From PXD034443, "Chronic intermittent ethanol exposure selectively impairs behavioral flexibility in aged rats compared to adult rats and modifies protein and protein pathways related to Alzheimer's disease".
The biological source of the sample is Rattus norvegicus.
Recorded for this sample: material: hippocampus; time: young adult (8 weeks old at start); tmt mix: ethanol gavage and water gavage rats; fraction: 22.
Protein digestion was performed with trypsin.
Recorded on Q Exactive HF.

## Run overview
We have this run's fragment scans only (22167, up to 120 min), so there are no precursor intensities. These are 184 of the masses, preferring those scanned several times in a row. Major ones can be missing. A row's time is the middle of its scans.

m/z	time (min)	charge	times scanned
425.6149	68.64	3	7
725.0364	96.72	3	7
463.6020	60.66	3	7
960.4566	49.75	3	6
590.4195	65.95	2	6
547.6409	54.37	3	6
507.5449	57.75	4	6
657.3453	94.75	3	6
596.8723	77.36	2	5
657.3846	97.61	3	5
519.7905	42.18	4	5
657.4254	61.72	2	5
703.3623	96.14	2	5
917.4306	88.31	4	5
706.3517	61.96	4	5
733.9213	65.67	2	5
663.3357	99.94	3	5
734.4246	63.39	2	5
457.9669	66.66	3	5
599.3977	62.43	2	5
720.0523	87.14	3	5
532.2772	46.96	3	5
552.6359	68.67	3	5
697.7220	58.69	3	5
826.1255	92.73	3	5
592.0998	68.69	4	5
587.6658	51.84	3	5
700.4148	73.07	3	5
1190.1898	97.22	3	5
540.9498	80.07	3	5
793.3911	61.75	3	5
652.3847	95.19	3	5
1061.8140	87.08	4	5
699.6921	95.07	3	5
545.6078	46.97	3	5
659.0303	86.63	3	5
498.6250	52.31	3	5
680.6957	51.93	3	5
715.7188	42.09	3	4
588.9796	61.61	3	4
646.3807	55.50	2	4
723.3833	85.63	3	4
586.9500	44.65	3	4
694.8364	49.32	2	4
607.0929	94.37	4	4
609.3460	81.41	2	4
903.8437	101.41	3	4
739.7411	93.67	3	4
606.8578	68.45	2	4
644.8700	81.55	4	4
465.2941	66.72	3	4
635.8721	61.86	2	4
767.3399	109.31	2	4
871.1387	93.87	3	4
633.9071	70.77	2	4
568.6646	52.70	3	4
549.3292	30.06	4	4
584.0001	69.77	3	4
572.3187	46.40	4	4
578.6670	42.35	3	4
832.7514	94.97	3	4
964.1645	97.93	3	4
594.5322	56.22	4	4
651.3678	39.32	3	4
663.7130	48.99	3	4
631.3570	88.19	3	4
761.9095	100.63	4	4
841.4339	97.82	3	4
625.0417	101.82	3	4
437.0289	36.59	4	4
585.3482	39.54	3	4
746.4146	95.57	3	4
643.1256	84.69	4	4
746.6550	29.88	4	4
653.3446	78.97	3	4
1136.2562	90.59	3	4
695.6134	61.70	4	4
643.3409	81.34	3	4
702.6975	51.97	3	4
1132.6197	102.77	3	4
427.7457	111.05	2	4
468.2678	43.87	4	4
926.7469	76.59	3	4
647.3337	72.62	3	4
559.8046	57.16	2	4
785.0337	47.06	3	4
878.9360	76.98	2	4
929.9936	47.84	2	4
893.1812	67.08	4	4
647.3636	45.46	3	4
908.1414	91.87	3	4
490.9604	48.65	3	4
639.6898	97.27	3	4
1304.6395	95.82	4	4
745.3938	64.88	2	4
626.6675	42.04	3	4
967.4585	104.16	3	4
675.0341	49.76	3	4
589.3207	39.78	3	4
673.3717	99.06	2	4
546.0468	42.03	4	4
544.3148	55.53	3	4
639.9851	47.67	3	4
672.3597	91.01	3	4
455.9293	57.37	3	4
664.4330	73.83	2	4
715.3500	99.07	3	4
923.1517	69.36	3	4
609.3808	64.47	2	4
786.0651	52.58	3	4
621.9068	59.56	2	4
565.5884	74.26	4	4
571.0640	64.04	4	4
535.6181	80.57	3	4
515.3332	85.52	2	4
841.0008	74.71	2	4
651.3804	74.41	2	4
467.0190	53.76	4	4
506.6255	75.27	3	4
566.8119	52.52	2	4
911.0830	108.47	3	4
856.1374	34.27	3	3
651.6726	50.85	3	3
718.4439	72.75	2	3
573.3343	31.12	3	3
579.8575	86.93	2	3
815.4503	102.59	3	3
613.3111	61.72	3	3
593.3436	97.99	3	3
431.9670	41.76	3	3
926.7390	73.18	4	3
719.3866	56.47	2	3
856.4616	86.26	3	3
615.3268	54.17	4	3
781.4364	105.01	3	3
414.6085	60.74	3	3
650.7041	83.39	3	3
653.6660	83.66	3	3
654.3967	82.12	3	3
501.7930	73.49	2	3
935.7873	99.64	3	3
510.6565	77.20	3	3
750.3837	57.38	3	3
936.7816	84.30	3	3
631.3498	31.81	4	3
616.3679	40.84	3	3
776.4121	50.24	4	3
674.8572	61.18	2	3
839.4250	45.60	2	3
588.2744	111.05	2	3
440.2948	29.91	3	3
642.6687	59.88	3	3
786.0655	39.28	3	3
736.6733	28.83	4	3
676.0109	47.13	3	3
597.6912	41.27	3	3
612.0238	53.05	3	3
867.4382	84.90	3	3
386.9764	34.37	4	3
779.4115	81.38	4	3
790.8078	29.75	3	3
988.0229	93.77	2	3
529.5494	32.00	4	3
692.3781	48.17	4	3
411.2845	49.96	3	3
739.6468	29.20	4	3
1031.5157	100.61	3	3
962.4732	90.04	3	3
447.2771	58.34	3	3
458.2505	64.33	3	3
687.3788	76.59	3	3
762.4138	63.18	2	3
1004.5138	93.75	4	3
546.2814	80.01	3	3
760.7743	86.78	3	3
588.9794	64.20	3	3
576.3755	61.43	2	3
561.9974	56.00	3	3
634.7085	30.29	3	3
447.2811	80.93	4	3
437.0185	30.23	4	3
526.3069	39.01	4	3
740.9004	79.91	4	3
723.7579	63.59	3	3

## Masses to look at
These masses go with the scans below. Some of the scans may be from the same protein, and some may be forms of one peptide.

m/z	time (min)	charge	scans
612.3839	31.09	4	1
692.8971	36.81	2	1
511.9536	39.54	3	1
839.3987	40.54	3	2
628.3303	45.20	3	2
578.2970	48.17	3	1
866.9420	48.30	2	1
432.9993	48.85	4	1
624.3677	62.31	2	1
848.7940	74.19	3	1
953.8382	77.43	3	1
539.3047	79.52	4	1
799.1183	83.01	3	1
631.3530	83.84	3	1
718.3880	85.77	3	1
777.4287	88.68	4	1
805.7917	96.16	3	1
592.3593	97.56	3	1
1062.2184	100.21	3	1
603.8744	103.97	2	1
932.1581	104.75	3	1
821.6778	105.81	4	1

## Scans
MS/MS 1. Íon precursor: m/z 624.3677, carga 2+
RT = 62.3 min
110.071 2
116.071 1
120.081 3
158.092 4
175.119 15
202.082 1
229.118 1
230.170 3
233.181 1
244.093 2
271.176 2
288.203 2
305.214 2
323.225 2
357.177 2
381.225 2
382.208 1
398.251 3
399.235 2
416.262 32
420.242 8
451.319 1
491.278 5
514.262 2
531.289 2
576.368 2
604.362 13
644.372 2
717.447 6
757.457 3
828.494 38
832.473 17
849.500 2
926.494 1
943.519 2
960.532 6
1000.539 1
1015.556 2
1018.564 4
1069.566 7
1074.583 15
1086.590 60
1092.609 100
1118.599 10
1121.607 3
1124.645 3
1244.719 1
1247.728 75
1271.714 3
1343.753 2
Call: (tmtpro)-DALLDQIR
Match probability: 99%
Matched peaks: 158.092 = y1-NH3, 175.119 = y1, 271.176 = y2-NH3, 288.203 = y2, 305.214 = intact tag, 357.177 = internal LDQ, 398.251 = y3-H2O, 399.235 = y3-NH3, 416.262 = y3, 420.242 = b1, 491.278 = b2, 514.262 = y4-NH3, 531.289 = y4, 576.368 = a3, 604.362 = b3, 644.372 = y5, 717.447 = b4, 757.457 = y6, 828.494 = y7, 832.473 = b5, 960.532 = b6, 1247.728 = parent

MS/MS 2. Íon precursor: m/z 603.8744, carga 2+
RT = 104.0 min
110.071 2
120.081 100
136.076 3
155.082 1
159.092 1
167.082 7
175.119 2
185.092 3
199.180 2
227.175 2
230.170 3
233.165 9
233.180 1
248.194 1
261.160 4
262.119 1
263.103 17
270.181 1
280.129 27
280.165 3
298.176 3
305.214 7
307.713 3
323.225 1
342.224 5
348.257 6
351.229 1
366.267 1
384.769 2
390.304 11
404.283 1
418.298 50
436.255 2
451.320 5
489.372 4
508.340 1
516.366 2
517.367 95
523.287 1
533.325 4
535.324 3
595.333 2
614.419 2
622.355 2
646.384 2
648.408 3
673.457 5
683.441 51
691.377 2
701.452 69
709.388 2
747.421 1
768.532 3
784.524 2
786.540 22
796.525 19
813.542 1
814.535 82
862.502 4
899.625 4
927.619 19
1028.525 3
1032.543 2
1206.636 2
Call: (tmtpro)-IVPSLLFN
Match probability: 98%
Matched peaks: 120.081 = immonium F, 167.082 = internal PS-H2O, 185.092 = internal PS, 199.180 = internal LL-CO, 227.175 = internal LL, 233.165 = internal LF-CO, 261.160 = internal LF, 262.119 = y2-H2O, 263.103 = y2-NH3, 280.129 = y2, 280.165 = internal PSL-H2O, 298.176 = internal PSL, 305.214 = intact tag, 390.304 = a1, 418.298 = b1, 489.372 = a2, 517.367 = b2, 614.419 = b3, 673.457 = a4, 683.441 = b4-H2O, 701.452 = b4, 786.540 = a5, 796.525 = b5-H2O, 814.535 = b5, 899.625 = a6, 927.619 = b6

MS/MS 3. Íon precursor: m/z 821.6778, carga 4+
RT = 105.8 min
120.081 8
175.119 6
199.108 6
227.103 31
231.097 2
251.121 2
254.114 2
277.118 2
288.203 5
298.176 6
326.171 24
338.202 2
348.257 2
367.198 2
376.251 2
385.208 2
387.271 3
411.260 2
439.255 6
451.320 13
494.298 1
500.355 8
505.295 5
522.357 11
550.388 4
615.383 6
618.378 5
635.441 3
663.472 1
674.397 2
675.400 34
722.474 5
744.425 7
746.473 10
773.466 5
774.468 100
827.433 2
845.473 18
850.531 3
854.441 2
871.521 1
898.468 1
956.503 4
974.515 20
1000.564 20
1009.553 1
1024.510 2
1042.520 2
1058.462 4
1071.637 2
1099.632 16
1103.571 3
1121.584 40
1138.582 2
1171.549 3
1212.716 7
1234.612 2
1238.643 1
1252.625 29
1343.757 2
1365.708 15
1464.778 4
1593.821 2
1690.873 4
Call: SPSLPPTFAGSLTELEDSFTEQVQSLAK(tmtpro)
Match probability: 90%
Matched peaks: 120.081 = immonium F, 254.114 = b3-H2O, 367.198 = b4-H2O, 385.208 = b4, 451.320 = y1, 522.357 = y2, 635.441 = y3, 722.474 = y4, 827.433 = b8, 850.531 = y5, 898.468 = b9, 1024.510 = b11-H2O, 1042.520 = b11, 1121.584 = y17^2+, 1238.643 = b13-H2O

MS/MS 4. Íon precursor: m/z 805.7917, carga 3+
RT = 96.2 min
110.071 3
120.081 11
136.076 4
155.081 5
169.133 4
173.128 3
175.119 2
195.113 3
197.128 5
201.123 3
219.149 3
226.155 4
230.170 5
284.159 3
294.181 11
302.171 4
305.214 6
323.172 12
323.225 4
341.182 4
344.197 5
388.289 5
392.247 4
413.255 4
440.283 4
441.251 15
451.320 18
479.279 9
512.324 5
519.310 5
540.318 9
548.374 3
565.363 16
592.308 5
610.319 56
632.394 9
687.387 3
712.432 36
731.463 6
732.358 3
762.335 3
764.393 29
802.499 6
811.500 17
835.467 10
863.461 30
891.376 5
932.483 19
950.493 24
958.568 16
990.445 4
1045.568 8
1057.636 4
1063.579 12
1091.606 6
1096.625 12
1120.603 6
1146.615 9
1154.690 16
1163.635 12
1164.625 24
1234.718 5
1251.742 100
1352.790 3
Call: (tmtpro)-SSMPGVSLTPPVFVFNK(tmtpro)
Match probability: 99%
Matched peaks: 120.081 = immonium F, 155.081 = internal PG, 169.133 = internal PV-CO, 173.128 = internal SL-CO, 195.113 = internal PP, 197.128 = internal PV, 201.123 = internal SL, 284.159 = internal SLT-H2O, 294.181 = internal PPV, 302.171 = internal SLT, 305.214 = intact tag, 341.182 = internal PGVS, 344.197 = internal PVF, 392.247 = b1, 441.251 = internal PPVF, 451.320 = y1, 479.279 = b2, 540.318 = internal PPVFV, 565.363 = y2, 592.308 = b3-H2O, 610.319 = b3, 687.387 = internal PPVFVF, 712.432 = y3, 764.393 = b5, 811.500 = y4, 835.467 = a6, 863.461 = b6, 932.483 = b7-H2O, 950.493 = b7, 958.568 = y5, 1045.568 = b8-H2O, 1057.636 = y6, 1063.579 = b8, 1146.615 = b9-H2O, 1154.690 = y7, 1164.625 = b9, 1234.718 = y8-NH3, 1251.742 = y8, 1352.790 = y9

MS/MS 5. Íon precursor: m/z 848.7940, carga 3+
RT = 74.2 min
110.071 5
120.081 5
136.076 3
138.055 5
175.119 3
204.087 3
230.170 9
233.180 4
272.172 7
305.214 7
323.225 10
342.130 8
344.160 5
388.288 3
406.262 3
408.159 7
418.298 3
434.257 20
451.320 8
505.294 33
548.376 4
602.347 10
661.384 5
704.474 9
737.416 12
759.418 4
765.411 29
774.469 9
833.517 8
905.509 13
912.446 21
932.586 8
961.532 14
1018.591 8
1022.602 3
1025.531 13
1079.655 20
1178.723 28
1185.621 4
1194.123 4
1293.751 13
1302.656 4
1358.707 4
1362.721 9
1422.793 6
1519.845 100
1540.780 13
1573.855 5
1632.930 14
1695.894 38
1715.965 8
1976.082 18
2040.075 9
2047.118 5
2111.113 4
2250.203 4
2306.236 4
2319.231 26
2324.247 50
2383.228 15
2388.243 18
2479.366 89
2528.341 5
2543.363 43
Call: (tmtpro)-EAPYM(ox)LPEDVFVEK(tmtpro)PR
Match probability: 99%
Matched peaks: 120.081 = immonium F, 136.076 = immonium Y, 175.119 = y1, 272.172 = y2, 305.214 = intact tag, 342.130 = internal PED, 406.262 = a1, 408.159 = internal PYM(ox), 434.257 = b1, 505.294 = b2, 602.347 = b3, 704.474 = y3, 737.416 = a4, 765.411 = b4, 833.517 = y4, 912.446 = b5, 932.586 = y5, 961.532 = b6-CH4SO, 1025.531 = b6, 1079.655 = y6, 1178.723 = y7, 1185.621 = b15^2+, 1293.751 = y8, 1302.656 = b9-CH4SO, 1422.793 = y9, 1519.845 = y10, 1632.930 = y11, 1715.965 = y12-CH4SO, 1976.082 = y14-CH4SO, 2040.075 = y14, 2047.118 = y15-CH4SO, 2111.113 = y15

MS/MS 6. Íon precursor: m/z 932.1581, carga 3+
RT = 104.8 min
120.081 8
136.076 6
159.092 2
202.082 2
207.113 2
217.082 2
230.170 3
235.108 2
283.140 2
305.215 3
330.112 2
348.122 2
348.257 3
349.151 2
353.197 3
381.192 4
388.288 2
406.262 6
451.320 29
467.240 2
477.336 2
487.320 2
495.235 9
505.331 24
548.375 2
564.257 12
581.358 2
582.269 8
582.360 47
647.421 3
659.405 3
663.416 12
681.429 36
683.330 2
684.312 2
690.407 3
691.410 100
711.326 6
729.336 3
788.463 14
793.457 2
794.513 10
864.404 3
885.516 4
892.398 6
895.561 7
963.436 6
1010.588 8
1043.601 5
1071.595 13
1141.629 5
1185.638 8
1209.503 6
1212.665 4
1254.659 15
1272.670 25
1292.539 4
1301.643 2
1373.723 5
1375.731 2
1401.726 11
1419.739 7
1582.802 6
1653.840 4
Call: (tmtpro)-TVWPPWNSFYAMDTLVMK(tmtpro)
Match probability: 99%
Matched peaks: 120.081 = immonium F, 136.076 = immonium Y, 159.092 = immonium W, 202.082 = internal NS, 207.113 = internal SF-CO, 217.082 = internal DT, 235.108 = internal SF, 305.215 = intact tag, 330.112 = internal MDT-H2O, 348.122 = internal MDT, 349.151 = internal NSF, 381.192 = internal WPP, 406.262 = b1, 451.320 = y1, 477.336 = a2, 487.320 = b2-H2O, 495.235 = internal PPWN, 505.331 = b2, 582.269 = internal PPWNS, 582.360 = y2, 663.416 = a3, 681.429 = y3, 691.410 = b3, 729.336 = internal PPWNSF, 788.463 = b4, 794.513 = y4, 885.516 = b5, 895.561 = y5, 1010.588 = y6, 1043.601 = a6, 1071.595 = b6, 1141.629 = y7, 1185.638 = b7, 1212.665 = y8, 1254.659 = b8-H2O, 1272.670 = b8, 1375.731 = y9, 1401.726 = b9-H2O, 1419.739 = b9, 1582.802 = b10, 1653.840 = b11

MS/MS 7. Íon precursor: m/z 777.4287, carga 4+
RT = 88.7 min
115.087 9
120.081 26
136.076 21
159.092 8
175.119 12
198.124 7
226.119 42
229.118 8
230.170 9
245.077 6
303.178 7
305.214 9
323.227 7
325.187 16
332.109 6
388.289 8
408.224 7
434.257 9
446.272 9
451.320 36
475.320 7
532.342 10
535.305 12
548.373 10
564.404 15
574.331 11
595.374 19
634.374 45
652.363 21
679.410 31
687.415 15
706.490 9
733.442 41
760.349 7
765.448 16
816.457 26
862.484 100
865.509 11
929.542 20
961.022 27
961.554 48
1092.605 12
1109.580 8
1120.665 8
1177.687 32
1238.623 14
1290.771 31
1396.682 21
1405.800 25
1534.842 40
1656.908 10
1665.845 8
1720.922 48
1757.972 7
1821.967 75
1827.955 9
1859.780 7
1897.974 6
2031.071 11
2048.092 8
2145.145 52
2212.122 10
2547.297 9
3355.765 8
Call: (tmtpro)-ETVVEVPQVTWEDIGGLEDVK(tmtpro)R
Match probability: 99%
Matched peaks: 159.092 = immonium W, 175.119 = y1, 198.124 = internal PQ-CO, 226.119 = internal PQ, 229.118 = internal VE, 245.077 = internal ED, 305.214 = intact tag, 325.187 = internal VPQ, 434.257 = b1, 535.305 = b2, 634.374 = b3, 706.490 = y3, 733.442 = b4, 862.484 = b5, 961.022 = y14^2+, 961.554 = b6, 1120.665 = y7, 1177.687 = y8, 1290.771 = y9, 1405.800 = y10, 1534.842 = y11, 1720.922 = y12, 1821.967 = y13, 2031.071 = y15-H2O

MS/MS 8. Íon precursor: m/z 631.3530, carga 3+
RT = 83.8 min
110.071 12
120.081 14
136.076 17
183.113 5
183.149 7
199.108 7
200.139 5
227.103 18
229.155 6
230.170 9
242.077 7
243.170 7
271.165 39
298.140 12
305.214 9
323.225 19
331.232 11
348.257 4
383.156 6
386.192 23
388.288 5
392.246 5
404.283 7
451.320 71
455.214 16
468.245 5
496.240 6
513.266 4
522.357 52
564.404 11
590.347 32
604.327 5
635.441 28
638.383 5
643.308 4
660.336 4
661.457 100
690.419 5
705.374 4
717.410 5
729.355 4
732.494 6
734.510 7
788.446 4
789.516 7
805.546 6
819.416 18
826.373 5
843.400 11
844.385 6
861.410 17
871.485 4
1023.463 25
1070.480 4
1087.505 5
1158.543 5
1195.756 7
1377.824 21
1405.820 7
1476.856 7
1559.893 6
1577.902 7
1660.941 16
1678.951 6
Call: QVGDIFSNPEAVLAK(tmtpro)
Match probability: 99%
Matched peaks: 120.081 = immonium F, 200.139 = a2, 298.140 = internal PEA, 305.214 = intact tag, 383.156 = b4-NH3, 451.320 = y1, 496.240 = b5-NH3, 513.266 = b5, 522.357 = y2, 635.441 = y3, 643.308 = b6-NH3, 660.336 = b6, 729.355 = b7-H2O, 734.510 = y4, 805.546 = y5, 843.400 = b8-H2O, 844.385 = b8-NH3, 861.410 = b8, 1070.480 = b10-NH3, 1087.505 = b10, 1158.543 = b11

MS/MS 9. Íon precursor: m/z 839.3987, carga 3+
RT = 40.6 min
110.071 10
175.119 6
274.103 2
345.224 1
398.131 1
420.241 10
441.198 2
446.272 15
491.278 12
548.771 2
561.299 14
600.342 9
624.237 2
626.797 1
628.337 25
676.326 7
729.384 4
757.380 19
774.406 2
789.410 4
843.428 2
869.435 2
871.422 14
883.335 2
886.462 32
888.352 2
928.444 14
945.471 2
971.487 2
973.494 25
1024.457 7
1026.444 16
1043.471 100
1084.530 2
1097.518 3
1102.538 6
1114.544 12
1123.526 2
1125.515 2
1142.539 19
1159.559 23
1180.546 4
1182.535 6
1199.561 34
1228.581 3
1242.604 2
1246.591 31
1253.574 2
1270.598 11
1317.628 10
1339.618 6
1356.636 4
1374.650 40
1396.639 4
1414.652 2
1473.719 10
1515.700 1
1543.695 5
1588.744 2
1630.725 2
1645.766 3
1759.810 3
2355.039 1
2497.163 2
Call: (tmtpro)-DAHENGDVGASGESPLDDTAVR
Match probability: 99%
Matched peaks: 110.071 = immonium H, 175.119 = y1, 274.103 = internal SGE, 345.224 = y3, 420.241 = b1, 441.198 = internal PLDD, 446.272 = y4, 491.278 = b2, 561.299 = y5, 600.342 = a3, 626.797 = b10-H2O^2+, 628.337 = b3, 676.326 = y6, 729.384 = a4, 757.380 = b4, 789.410 = y7, 843.428 = a5, 869.435 = y8-NH3, 871.422 = b5, 886.462 = y8, 928.444 = b6, 973.494 = y9, 1026.444 = b7-NH3, 1043.471 = b7, 1084.530 = y10-H2O, 1102.538 = y10, 1114.544 = a8, 1125.515 = b8-NH3, 1142.539 = b8, 1159.559 = y11, 1182.535 = b9-NH3, 1199.561 = b9, 1228.581 = y12-H2O, 1242.604 = a10, 1246.591 = y12, 1253.574 = b10-NH3, 1270.598 = b10, 1317.628 = y13, 1339.618 = b11-H2O, 1356.636 = y14-H2O, 1374.650 = y14, 1396.639 = b12-H2O, 1414.652 = b12, 1473.719 = y15, 1515.700 = a13, 1543.695 = b13, 1588.744 = y16, 1630.725 = b14, 1645.766 = y17, 1759.810 = y18

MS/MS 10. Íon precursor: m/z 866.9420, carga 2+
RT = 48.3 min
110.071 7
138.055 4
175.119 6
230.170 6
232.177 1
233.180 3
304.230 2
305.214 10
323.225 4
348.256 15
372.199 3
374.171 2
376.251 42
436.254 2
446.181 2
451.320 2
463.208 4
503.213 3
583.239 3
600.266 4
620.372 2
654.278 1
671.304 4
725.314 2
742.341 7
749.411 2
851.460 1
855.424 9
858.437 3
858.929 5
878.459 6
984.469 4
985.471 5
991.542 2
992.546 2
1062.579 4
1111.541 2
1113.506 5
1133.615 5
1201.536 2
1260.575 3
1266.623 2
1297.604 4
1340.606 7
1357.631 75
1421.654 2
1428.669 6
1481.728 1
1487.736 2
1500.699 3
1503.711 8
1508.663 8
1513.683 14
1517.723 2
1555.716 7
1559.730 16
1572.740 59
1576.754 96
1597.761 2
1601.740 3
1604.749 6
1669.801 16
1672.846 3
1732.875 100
Call: (tmtpro)-APFEEIAAHC(cam)GAR
Match probability: 99%
Matched peaks: 110.071 = immonium H, 175.119 = y1, 305.214 = intact tag, 348.256 = a1, 374.171 = internal PFE, 376.251 = b1, 446.181 = y4-NH3, 463.208 = y4, 503.213 = internal PFEE, 583.239 = y5-NH3, 600.266 = y5, 620.372 = b3, 654.278 = y6-NH3, 671.304 = y6, 725.314 = y7-NH3, 742.341 = y7, 749.411 = b4, 855.424 = y8, 878.459 = b5, 984.469 = y9, 985.471 = y9 iso1, 991.542 = b6, 992.546 = b6 iso1, 1062.579 = b7, 1113.506 = y10, 1133.615 = b8, 1260.575 = y11, 1340.606 = y12-NH3, 1357.631 = y12, 1487.736 = b11, 1732.875 = parent

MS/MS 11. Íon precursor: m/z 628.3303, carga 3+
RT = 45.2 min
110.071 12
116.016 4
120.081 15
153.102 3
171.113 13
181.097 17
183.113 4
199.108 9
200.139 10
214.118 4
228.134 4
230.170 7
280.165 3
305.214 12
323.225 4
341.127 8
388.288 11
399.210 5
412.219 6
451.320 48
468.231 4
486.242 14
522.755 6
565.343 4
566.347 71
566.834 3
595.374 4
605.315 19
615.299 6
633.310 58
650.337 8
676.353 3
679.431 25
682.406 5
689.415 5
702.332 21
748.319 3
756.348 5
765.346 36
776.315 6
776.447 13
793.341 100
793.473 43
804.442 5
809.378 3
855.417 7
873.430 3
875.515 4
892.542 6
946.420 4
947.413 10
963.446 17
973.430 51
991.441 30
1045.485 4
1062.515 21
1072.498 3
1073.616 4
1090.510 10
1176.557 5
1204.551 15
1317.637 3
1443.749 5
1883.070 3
Call: unknown

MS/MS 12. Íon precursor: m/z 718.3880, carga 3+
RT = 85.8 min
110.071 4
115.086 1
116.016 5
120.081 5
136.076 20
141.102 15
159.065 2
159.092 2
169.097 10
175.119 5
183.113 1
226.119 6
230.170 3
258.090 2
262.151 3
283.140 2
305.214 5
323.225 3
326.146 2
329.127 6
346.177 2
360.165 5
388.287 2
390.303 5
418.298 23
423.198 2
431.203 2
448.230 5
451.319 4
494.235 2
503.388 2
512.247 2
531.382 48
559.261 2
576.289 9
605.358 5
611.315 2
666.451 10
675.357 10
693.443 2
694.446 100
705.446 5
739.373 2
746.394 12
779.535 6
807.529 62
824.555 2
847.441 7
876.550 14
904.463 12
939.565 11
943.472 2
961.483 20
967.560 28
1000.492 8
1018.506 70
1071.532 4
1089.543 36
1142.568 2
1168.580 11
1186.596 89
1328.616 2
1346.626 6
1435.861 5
Call: (tmtpro)-LLYLC(cam)PAGGGTAVQWSR
Match probability: 99%
Matched peaks: 136.076 = immonium Y, 141.102 = internal PA-CO, 159.092 = immonium W, 169.097 = internal PA, 175.119 = y1, 226.119 = internal PAG, 258.090 = internal C(cam)P, 262.151 = y2, 283.140 = internal PAGG, 305.214 = intact tag, 329.127 = internal C(cam)PA, 390.303 = a1, 418.298 = b1, 431.203 = y3-NH3, 448.230 = y3, 503.388 = a2, 531.382 = b2, 559.261 = y4-NH3, 576.289 = y4, 666.451 = a3, 675.357 = y5, 694.446 = b3, 746.394 = y6, 779.535 = a4, 807.529 = b4, 847.441 = y7, 904.463 = y8, 939.565 = a5, 943.472 = y9-H2O, 961.483 = y9, 967.560 = b5, 1000.492 = y10-H2O, 1018.506 = y10, 1071.532 = y11-H2O, 1089.543 = y11, 1168.580 = y12-H2O, 1186.596 = y12, 1328.616 = y13-H2O, 1346.626 = y13

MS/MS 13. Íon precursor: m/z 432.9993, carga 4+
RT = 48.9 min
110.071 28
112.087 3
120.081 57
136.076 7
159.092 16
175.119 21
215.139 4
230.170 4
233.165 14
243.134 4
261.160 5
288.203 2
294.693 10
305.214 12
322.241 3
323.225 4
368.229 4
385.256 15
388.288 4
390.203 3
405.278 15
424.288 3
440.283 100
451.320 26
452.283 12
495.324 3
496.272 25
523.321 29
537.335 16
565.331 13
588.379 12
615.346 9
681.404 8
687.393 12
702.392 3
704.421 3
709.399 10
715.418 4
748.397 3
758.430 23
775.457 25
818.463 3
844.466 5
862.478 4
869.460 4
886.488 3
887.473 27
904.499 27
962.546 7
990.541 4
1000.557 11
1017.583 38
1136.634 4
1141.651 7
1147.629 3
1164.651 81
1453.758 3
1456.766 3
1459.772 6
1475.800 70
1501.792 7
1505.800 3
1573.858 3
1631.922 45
Call: (tmtpro)-PYFLEAYRPIR
Match probability: 99%
Matched peaks: 112.087 = immonium R-NH3, 120.081 = immonium F, 136.076 = immonium Y, 175.119 = y1, 215.139 = internal LE-CO, 233.165 = internal FL-CO, 243.134 = internal LE, 261.160 = internal FL, 288.203 = y2, 305.214 = intact tag, 368.229 = y3-NH3, 385.256 = y3, 390.203 = internal FLE, 537.335 = a2, 565.331 = b2, 687.393 = y5-NH3, 704.421 = y5, 758.430 = y6-NH3, 775.457 = y6, 886.488 = y7-H2O, 887.473 = y7-NH3, 904.499 = y7, 1000.557 = y8-NH3, 1017.583 = y8, 1147.629 = y9-NH3, 1164.651 = y9

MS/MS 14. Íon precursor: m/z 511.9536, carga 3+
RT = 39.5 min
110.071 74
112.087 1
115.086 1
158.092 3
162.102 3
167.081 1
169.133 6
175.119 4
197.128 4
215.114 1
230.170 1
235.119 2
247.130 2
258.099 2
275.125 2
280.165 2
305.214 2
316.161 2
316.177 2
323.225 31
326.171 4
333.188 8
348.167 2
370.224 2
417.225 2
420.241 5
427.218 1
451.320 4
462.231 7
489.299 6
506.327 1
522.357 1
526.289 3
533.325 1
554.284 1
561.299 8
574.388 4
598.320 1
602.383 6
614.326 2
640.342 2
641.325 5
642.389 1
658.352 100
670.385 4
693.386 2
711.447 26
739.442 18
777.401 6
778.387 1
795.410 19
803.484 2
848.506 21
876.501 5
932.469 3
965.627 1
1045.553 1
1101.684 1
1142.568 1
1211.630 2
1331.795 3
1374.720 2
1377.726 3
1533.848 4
Call: (tmtpro)-PSLHHPVETGR
Match probability: 99%
Matched peaks: 110.071 = immonium H, 112.087 = immonium R-NH3, 158.092 = y1-NH3, 169.133 = internal PV-CO, 175.119 = y1, 197.128 = internal PV, 215.114 = y2-NH3, 235.119 = internal HP, 247.130 = internal HH-CO, 275.125 = internal HH, 305.214 = intact tag, 316.161 = y3-NH3, 326.171 = internal PVE, 333.188 = y3, 370.224 = b4^2+, 427.218 = internal PVET, 462.231 = y4, 489.299 = b2, 561.299 = y5, 574.388 = a3, 602.383 = b3, 640.342 = y6-H2O, 641.325 = y6-NH3, 658.352 = y6, 711.447 = a4, 739.442 = b4, 777.401 = y7-H2O, 778.387 = y7-NH3, 795.410 = y7, 848.506 = a5, 876.501 = b5, 932.469 = y8, 1045.553 = y9, 1533.848 = parent

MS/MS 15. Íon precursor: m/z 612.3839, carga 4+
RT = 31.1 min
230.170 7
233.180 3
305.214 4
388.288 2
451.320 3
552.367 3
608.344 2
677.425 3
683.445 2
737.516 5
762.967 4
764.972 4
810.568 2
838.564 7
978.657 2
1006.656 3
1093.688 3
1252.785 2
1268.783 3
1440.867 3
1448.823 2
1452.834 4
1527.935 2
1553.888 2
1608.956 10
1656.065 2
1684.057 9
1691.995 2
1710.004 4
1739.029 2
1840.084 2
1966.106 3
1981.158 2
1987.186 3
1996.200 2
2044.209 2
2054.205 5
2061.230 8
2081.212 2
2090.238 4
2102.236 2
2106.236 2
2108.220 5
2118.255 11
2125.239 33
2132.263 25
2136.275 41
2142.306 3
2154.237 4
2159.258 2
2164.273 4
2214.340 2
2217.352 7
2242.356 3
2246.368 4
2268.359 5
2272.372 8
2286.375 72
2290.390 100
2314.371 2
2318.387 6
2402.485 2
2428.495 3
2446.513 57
Call: (tmtpro)-K(tmtpro)TPASTGK(tmtpro)PNTK(tmtpro)
Match probability: 90%
Matched peaks: 305.214 = intact tag, 451.320 = y1, 552.367 = y2, 677.425 = y7^2+, 737.516 = b1, 810.568 = a2, 838.564 = b2, 978.657 = a4, 1006.656 = b4, 1093.688 = b5, 1252.785 = y6, 1440.867 = y8, 1608.956 = y10, 1656.065 = a8, 1684.057 = b8, 1691.995 = y11-H2O, 1710.004 = y11, 1996.200 = b11, 2446.513 = parent

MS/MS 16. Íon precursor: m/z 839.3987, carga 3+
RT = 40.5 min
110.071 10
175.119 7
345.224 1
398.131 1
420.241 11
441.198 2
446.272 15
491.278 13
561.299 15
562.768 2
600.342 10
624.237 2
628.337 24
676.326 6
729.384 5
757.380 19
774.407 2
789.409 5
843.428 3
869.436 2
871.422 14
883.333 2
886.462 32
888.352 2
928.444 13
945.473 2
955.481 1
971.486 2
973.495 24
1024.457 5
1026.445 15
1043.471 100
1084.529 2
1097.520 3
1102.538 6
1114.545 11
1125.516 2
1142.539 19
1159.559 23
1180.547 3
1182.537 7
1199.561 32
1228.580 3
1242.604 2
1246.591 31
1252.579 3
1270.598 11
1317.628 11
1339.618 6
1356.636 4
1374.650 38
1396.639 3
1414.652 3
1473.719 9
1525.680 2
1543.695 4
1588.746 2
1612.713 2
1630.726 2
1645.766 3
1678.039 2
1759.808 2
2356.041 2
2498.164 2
The same precursor as scan 9 and at about the same time. Recurring here: scan 9's y11, y12, y13, y14, y15, y16, y17 and y18.
Call: (tmtpro)-DAHENGDVGASGESPLDDTAVR
Match probability: 99%
Matched peaks: 110.071 = immonium H, 175.119 = y1, 345.224 = y3, 420.241 = b1, 441.198 = internal PLDD, 446.272 = y4, 491.278 = b2, 561.299 = y5, 562.768 = b8-H2O^2+, 600.342 = a3, 628.337 = b3, 676.326 = y6, 729.384 = a4, 757.380 = b4, 789.409 = y7, 843.428 = a5, 869.436 = y8-NH3, 871.422 = b5, 886.462 = y8, 928.444 = b6, 955.481 = y9-H2O, 973.495 = y9, 1026.445 = b7-NH3, 1043.471 = b7, 1084.529 = y10-H2O, 1102.538 = y10, 1114.545 = a8, 1125.516 = b8-NH3, 1142.539 = b8, 1159.559 = y11, 1182.537 = b9-NH3, 1199.561 = b9, 1228.580 = y12-H2O, 1242.604 = a10, 1246.591 = y12, 1252.579 = b10-H2O, 1270.598 = b10, 1317.628 = y13, 1339.618 = b11-H2O, 1356.636 = y14-H2O, 1374.650 = y14, 1396.639 = b12-H2O, 1414.652 = b12, 1473.719 = y15, 1525.680 = b13-H2O, 1543.695 = b13, 1588.746 = y16, 1612.713 = b14-H2O, 1630.726 = b14, 1645.766 = y17, 1759.808 = y18

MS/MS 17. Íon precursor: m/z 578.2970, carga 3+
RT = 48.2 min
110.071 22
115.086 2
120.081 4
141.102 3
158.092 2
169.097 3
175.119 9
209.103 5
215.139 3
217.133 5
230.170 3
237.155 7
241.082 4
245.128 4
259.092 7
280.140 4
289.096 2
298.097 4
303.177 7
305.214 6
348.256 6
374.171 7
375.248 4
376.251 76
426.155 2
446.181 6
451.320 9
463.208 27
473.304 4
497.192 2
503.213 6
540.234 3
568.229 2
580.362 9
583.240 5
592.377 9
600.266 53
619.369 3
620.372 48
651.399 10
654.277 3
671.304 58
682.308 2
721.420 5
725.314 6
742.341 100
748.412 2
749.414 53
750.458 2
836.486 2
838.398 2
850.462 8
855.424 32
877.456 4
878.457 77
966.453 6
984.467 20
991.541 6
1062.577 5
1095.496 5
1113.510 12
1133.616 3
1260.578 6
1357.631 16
The same neutral mass as scan 10, at another charge and at about the same time. Shared peaks include scan 10's y5, y6, y7, y8, y9, y10, y11 and y12.
Call: (tmtpro)-APFEEIAAHC(cam)GAR
Match probability: 99%
Matched peaks: 110.071 = immonium H, 120.081 = immonium F, 158.092 = y1-NH3, 175.119 = y1, 209.103 = internal AH, 217.133 = internal PF-CO, 241.082 = internal EE-H2O, 245.128 = internal PF, 259.092 = internal EE, 280.140 = internal AAH, 289.096 = internal C(cam)GA, 298.097 = internal HC(cam), 303.177 = y3, 305.214 = intact tag, 348.256 = a1, 374.171 = internal PFE, 376.251 = b1, 426.155 = internal AHC(cam)G, 446.181 = y4-NH3, 463.208 = y4, 473.304 = b2, 503.213 = internal PFEE, 583.240 = y5-NH3, 592.377 = a3, 600.266 = y5, 620.372 = b3, 654.277 = y6-NH3, 671.304 = y6, 721.420 = a4, 725.314 = y7-NH3, 742.341 = y7, 749.414 = b4, 838.398 = y8-NH3, 850.462 = a5, 855.424 = y8, 878.457 = b5, 966.453 = y9-H2O, 984.467 = y9, 991.541 = b6, 1062.577 = b7, 1095.496 = y10-H2O, 1113.510 = y10, 1133.616 = b8, 1260.578 = y11, 1357.631 = y12

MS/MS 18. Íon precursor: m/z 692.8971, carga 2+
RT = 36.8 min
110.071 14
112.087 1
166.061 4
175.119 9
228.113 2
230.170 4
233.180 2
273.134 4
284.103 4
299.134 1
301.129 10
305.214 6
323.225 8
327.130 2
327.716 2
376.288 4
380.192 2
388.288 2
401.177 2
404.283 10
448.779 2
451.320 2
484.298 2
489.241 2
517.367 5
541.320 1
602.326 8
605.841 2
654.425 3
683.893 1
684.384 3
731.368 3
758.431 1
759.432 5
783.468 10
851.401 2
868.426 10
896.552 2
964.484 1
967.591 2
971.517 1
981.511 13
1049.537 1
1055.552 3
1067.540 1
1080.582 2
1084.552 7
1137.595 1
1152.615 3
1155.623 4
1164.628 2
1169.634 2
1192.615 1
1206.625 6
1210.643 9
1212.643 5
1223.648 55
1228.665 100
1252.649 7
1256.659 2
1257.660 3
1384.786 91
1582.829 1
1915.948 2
Call: (tmtpro)-VIHELANER
Match probability: 99%
Matched peaks: 110.071 = immonium H, 112.087 = immonium R-NH3, 175.119 = y1, 305.214 = intact tag, 376.288 = a1, 380.192 = internal IHE, 401.177 = y3-NH3, 404.283 = b1, 448.779 = b5^2+, 484.298 = b6^2+, 489.241 = y4, 517.367 = b2, 541.320 = b7^2+, 602.326 = y5, 605.841 = b8^2+, 654.425 = b3, 683.893 = parent-H2O^2+, 684.384 = parent-NH3^2+, 731.368 = y6, 783.468 = b4, 851.401 = y7-NH3, 868.426 = y7, 896.552 = b5, 964.484 = y8-NH3, 967.591 = b6, 981.511 = y8, 1384.786 = parent

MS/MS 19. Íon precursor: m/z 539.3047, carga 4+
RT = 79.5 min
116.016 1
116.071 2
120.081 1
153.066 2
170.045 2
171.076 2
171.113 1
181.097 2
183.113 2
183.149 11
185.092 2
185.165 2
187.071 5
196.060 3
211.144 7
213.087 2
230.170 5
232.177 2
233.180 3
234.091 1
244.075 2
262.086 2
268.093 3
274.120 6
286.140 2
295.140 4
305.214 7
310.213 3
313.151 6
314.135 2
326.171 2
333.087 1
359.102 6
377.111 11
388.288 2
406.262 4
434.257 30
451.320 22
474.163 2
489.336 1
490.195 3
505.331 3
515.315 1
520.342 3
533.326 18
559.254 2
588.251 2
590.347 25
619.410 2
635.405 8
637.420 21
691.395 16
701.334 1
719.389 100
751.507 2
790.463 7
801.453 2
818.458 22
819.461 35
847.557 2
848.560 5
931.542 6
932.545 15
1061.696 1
Call: (tmtpro)-EVGEVLC(cam)TDPLVSK(tmtpro)
Match probability: 99%
Matched peaks: 183.149 = internal PL-CO, 185.092 = internal DP-CO, 187.071 = internal GE, 211.144 = internal PL, 213.087 = internal DP, 234.091 = internal C(cam)T-CO, 244.075 = internal C(cam)T-H2O, 262.086 = internal C(cam)T, 274.120 = internal LC(cam), 286.140 = internal VGE, 305.214 = intact tag, 310.213 = internal PLV, 314.135 = internal TDP, 326.171 = internal DPL, 359.102 = internal C(cam)TD-H2O, 377.111 = internal C(cam)TD, 406.262 = a1, 434.257 = b1, 451.320 = y1, 474.163 = internal C(cam)TDP, 490.195 = internal LC(cam)TD, 505.331 = a2, 515.315 = b2-H2O, 520.342 = y2-H2O, 533.326 = b2, 590.347 = b3, 619.410 = y3-H2O, 637.420 = y3, 691.395 = a4, 719.389 = b4, 790.463 = a5, 818.458 = b5, 847.557 = y5, 931.542 = b6

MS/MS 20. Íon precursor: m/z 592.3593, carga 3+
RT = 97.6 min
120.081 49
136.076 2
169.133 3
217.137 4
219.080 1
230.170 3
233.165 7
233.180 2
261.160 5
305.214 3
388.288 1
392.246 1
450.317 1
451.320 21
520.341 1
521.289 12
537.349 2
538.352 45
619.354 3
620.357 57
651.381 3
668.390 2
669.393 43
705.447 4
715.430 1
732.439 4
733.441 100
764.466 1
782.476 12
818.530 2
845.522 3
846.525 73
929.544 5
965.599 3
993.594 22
Call: (tmtpro)-SEVILFIMSK(tmtpro)
Match probability: 99%
Matched peaks: 120.081 = immonium F, 219.080 = internal MS, 233.165 = internal LF-CO, 261.160 = internal LF, 305.214 = intact tag, 392.246 = b1, 451.320 = y1, 520.341 = y2-H2O, 521.289 = b2, 538.352 = y2, 620.357 = b3, 651.381 = y3-H2O, 669.393 = y3, 705.447 = a4, 715.430 = b4-H2O, 733.441 = b4, 764.466 = y4-H2O, 782.476 = y4, 818.530 = a5, 846.525 = b5, 929.544 = y5, 965.599 = a6, 993.594 = b6

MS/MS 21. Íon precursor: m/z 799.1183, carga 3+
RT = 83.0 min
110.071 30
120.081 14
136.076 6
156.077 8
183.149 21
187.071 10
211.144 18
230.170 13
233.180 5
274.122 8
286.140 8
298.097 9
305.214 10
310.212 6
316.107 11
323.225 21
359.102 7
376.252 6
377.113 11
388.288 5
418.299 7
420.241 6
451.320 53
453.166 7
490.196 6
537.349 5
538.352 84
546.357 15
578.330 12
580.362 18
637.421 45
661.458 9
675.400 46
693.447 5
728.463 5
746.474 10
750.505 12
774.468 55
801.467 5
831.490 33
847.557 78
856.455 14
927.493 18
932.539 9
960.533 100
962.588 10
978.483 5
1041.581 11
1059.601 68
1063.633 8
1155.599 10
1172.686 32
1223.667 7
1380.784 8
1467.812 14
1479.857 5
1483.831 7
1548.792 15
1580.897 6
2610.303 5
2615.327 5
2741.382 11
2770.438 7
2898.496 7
Relative to scan 19, this peptide measures about 241.14 Da heavier. The peaks in common include scan 19's y1, y3 and y5. Moved by the same mass: scan 19's b1 to 675.400 (b3 here), b2 to 774.468 (b4 here), b3 to 831.490 (b5 here), b4 to 960.533 (b6 here), b5 to 1059.601 (b7 here).
Call: (tmtpro)-AK(ac)EVGEVLC(cam)TDPLVSK(tmtpro)
Match probability: 90%
Matched peaks: 183.149 = internal PL-CO, 187.071 = internal GE, 211.144 = internal PL, 274.122 = internal LC(cam), 286.140 = internal EVG, 305.214 = intact tag, 310.212 = y3-H2O^2+, 359.102 = internal C(cam)TD-H2O, 376.252 = b1, 377.113 = internal C(cam)TD, 451.320 = y1, 490.196 = internal LC(cam)TD, 538.352 = y2, 546.357 = b2, 578.330 = b8-NH3^2+, 637.421 = y3, 675.400 = b3, 746.474 = a4, 750.505 = y4, 774.468 = b4, 831.490 = b5, 847.557 = y5, 932.539 = a6, 960.533 = b6, 962.588 = y6, 1041.581 = b7-H2O, 1059.601 = b7, 1063.633 = y7, 1172.686 = b8, 1223.667 = y8, 1548.792 = b11

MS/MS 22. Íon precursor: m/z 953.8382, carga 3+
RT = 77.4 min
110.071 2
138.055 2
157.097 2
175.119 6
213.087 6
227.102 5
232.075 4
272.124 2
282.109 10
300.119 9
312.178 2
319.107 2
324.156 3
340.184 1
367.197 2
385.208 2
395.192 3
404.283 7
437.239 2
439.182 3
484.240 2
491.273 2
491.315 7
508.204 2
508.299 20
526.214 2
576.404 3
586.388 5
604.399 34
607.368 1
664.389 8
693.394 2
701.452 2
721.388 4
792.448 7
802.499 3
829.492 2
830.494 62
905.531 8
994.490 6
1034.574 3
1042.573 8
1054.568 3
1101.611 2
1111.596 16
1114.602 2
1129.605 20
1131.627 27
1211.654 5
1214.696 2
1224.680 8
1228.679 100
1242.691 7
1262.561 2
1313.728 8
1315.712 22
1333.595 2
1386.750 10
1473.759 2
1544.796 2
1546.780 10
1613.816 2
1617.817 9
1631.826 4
Call: (tmtpro)-VSLPEPDSIAC(cam)ASPPELQGVPVHR
Match probability: 99%
Matched peaks: 110.071 = immonium H, 157.097 = internal GV, 175.119 = y1, 213.087 = internal PD, 227.102 = internal PE, 232.075 = internal AC(cam), 282.109 = internal PDS-H2O, 300.119 = internal PDS, 312.178 = y2, 319.107 = internal C(cam)AS, 324.156 = internal PEP, 340.184 = internal LPE, 404.283 = b1, 437.239 = internal LPEP, 439.182 = internal PEPD, 484.240 = internal PDSIA, 491.273 = y4-NH3, 491.315 = b2, 508.299 = y4, 526.214 = internal PEPDS, 576.404 = a3, 586.388 = b3-H2O, 604.399 = b3, 607.368 = y5, 664.389 = y6, 701.452 = b4, 792.448 = y7, 802.499 = a5, 830.494 = b5, 905.531 = y8, 1034.574 = y9, 1042.573 = b7, 1101.611 = a8, 1111.596 = b8-H2O, 1114.602 = y10-NH3, 1129.605 = b8, 1131.627 = y10, 1211.654 = y11-NH3, 1214.696 = a9, 1224.680 = b9-H2O, 1228.679 = y11, 1242.691 = b9, 1313.728 = b10, 1315.712 = y12, 1386.750 = y13, 1473.759 = b11, 1544.796 = b12, 1546.780 = y14, 1613.816 = b13-H2O, 1617.817 = y15, 1631.826 = b13

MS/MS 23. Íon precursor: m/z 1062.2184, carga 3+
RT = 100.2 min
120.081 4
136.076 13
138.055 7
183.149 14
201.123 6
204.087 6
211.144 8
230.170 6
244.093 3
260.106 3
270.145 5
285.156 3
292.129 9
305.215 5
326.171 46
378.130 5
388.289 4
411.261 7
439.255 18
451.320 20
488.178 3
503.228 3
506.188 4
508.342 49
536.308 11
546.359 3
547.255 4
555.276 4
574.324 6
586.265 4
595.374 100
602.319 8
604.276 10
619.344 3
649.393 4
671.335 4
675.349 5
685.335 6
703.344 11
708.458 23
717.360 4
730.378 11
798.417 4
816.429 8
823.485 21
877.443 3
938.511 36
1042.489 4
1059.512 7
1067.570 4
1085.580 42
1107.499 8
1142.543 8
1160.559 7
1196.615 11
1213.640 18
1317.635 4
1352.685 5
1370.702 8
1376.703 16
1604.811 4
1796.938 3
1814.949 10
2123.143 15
Call: VTSMQGVINETPLPIDLYQFDDISGK(tmtpro)
Match probability: 99%
Matched peaks: 120.081 = immonium F, 136.076 = immonium Y, 183.149 = internal PL-CO, 201.123 = b2, 211.144 = internal PL, 244.093 = internal NE, 260.106 = internal MQ, 270.145 = b3-H2O, 285.156 = internal QGV, 292.129 = internal YQ, 305.215 = intact tag, 326.171 = internal PID, 378.130 = internal FDD, 439.255 = internal LPID, 451.320 = y1, 506.188 = internal QFDD, 508.342 = y2, 536.308 = internal PLPID, 547.255 = b5, 586.265 = b6-H2O, 595.374 = y3, 602.319 = internal PIDLY, 604.276 = b6, 649.393 = internal PLPIDL, 675.349 = a7, 685.335 = b7-H2O, 703.344 = b7, 708.458 = y4, 730.378 = internal PIDLYQ, 798.417 = b8-H2O, 816.429 = b8, 823.485 = y5, 938.511 = y6, 1042.489 = b10-NH3, 1059.512 = b10, 1067.570 = y7-H2O, 1085.580 = y7, 1142.543 = b11-H2O, 1160.559 = b11, 1196.615 = y8-NH3, 1213.640 = y8, 1352.685 = b13-H2O, 1370.702 = b13, 1376.703 = y9, 1604.811 = y11, 1796.938 = y13-H2O, 1814.949 = y13

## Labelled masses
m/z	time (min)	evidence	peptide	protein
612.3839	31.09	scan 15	(tmtpro)-K(tmtpro)TPASTGK(tmtpro)PNTK(tmtpro)	Top2b
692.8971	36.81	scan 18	(tmtpro)-VIHELANER	Top2b
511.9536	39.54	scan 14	(tmtpro)-PSLHHPVETGR	Efr3b
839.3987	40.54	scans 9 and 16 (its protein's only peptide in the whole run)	(tmtpro)-DAHENGDVGASGESPLDDTAVR	Gopc (rests on one peptide)
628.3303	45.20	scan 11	not assigned	-
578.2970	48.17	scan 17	(tmtpro)-APFEEIAAHC(cam)GAR	Efr3b
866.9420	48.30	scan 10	(tmtpro)-APFEEIAAHC(cam)GAR	Efr3b
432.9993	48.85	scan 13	(tmtpro)-PYFLEAYRPIR	Vcp
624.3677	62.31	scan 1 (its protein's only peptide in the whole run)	(tmtpro)-DALLDQIR	Wasl (rests on one peptide)
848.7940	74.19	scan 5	(tmtpro)-EAPYM(ox)LPEDVFVEK(tmtpro)PR	Efr3b
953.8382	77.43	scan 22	(tmtpro)-VSLPEPDSIAC(cam)ASPPELQGVPVHR	Islr2
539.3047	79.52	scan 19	(tmtpro)-EVGEVLC(cam)TDPLVSK(tmtpro)	Aldh5a1
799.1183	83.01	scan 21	(tmtpro)-AK(ac)EVGEVLC(cam)TDPLVSK(tmtpro)	Aldh5a1
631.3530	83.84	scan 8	QVGDIFSNPEAVLAK(tmtpro)	Exoc5
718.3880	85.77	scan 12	(tmtpro)-LLYLC(cam)PAGGGTAVQWSR	Islr2
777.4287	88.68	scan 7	(tmtpro)-ETVVEVPQVTWEDIGGLEDVK(tmtpro)R	Vcp
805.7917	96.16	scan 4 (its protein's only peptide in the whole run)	(tmtpro)-SSMPGVSLTPPVFVFNK(tmtpro)	Tmcc3 (rests on one peptide)
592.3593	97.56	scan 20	(tmtpro)-SEVILFIMSK(tmtpro)	Efr3b
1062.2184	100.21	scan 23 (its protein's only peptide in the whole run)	VTSMQGVINETPLPIDLYQFDDISGK(tmtpro)	Tenm3 (rests on one peptide)
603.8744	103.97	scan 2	(tmtpro)-IVPSLLFN	Efr3b
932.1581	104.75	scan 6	(tmtpro)-TVWPPWNSFYAMDTLVMK(tmtpro)	Tenm2
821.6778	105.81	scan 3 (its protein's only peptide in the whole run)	SPSLPPTFAGSLTELEDSFTEQVQSLAK(tmtpro)	Iqsec3 (rests on one peptide)

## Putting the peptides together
- Scans 2, 5, 10, 14, 17 and 20: 5 peptides of EFR3 homolog B (Efr3b, A0A8I5ZM57). These scans cover residues 196-203, 395-404, 408-418, 626-641 and 754-766 of its 817 residues.
- Scans 7 and 13: 2 peptides of Transitional endoplasmic reticulum ATPase (Vcp, P46462). These scans cover residues 137-147 and 466-487 of its 806 residues.
- Scans 12 and 22: 2 peptides of Immunoglobulin superfamily containing leucine-rich repeat protein 2 (Islr2, M0R4G0). These scans cover residues 202-225 and 530-546 of its 746 residues.
- Scans 15 and 18: 2 peptides of DNA topoisomerase 2 (Top2b, A0A8I5Y7L4). These scans cover residues 297-305 and 1304-1315 of its 1614 residues.
- Scans 19 and 21: 2 peptides of Succinate-semialdehyde dehydrogenase, mitochondrial (Aldh5a1, P51650). These scans cover residues 252-267 of its 523 residues.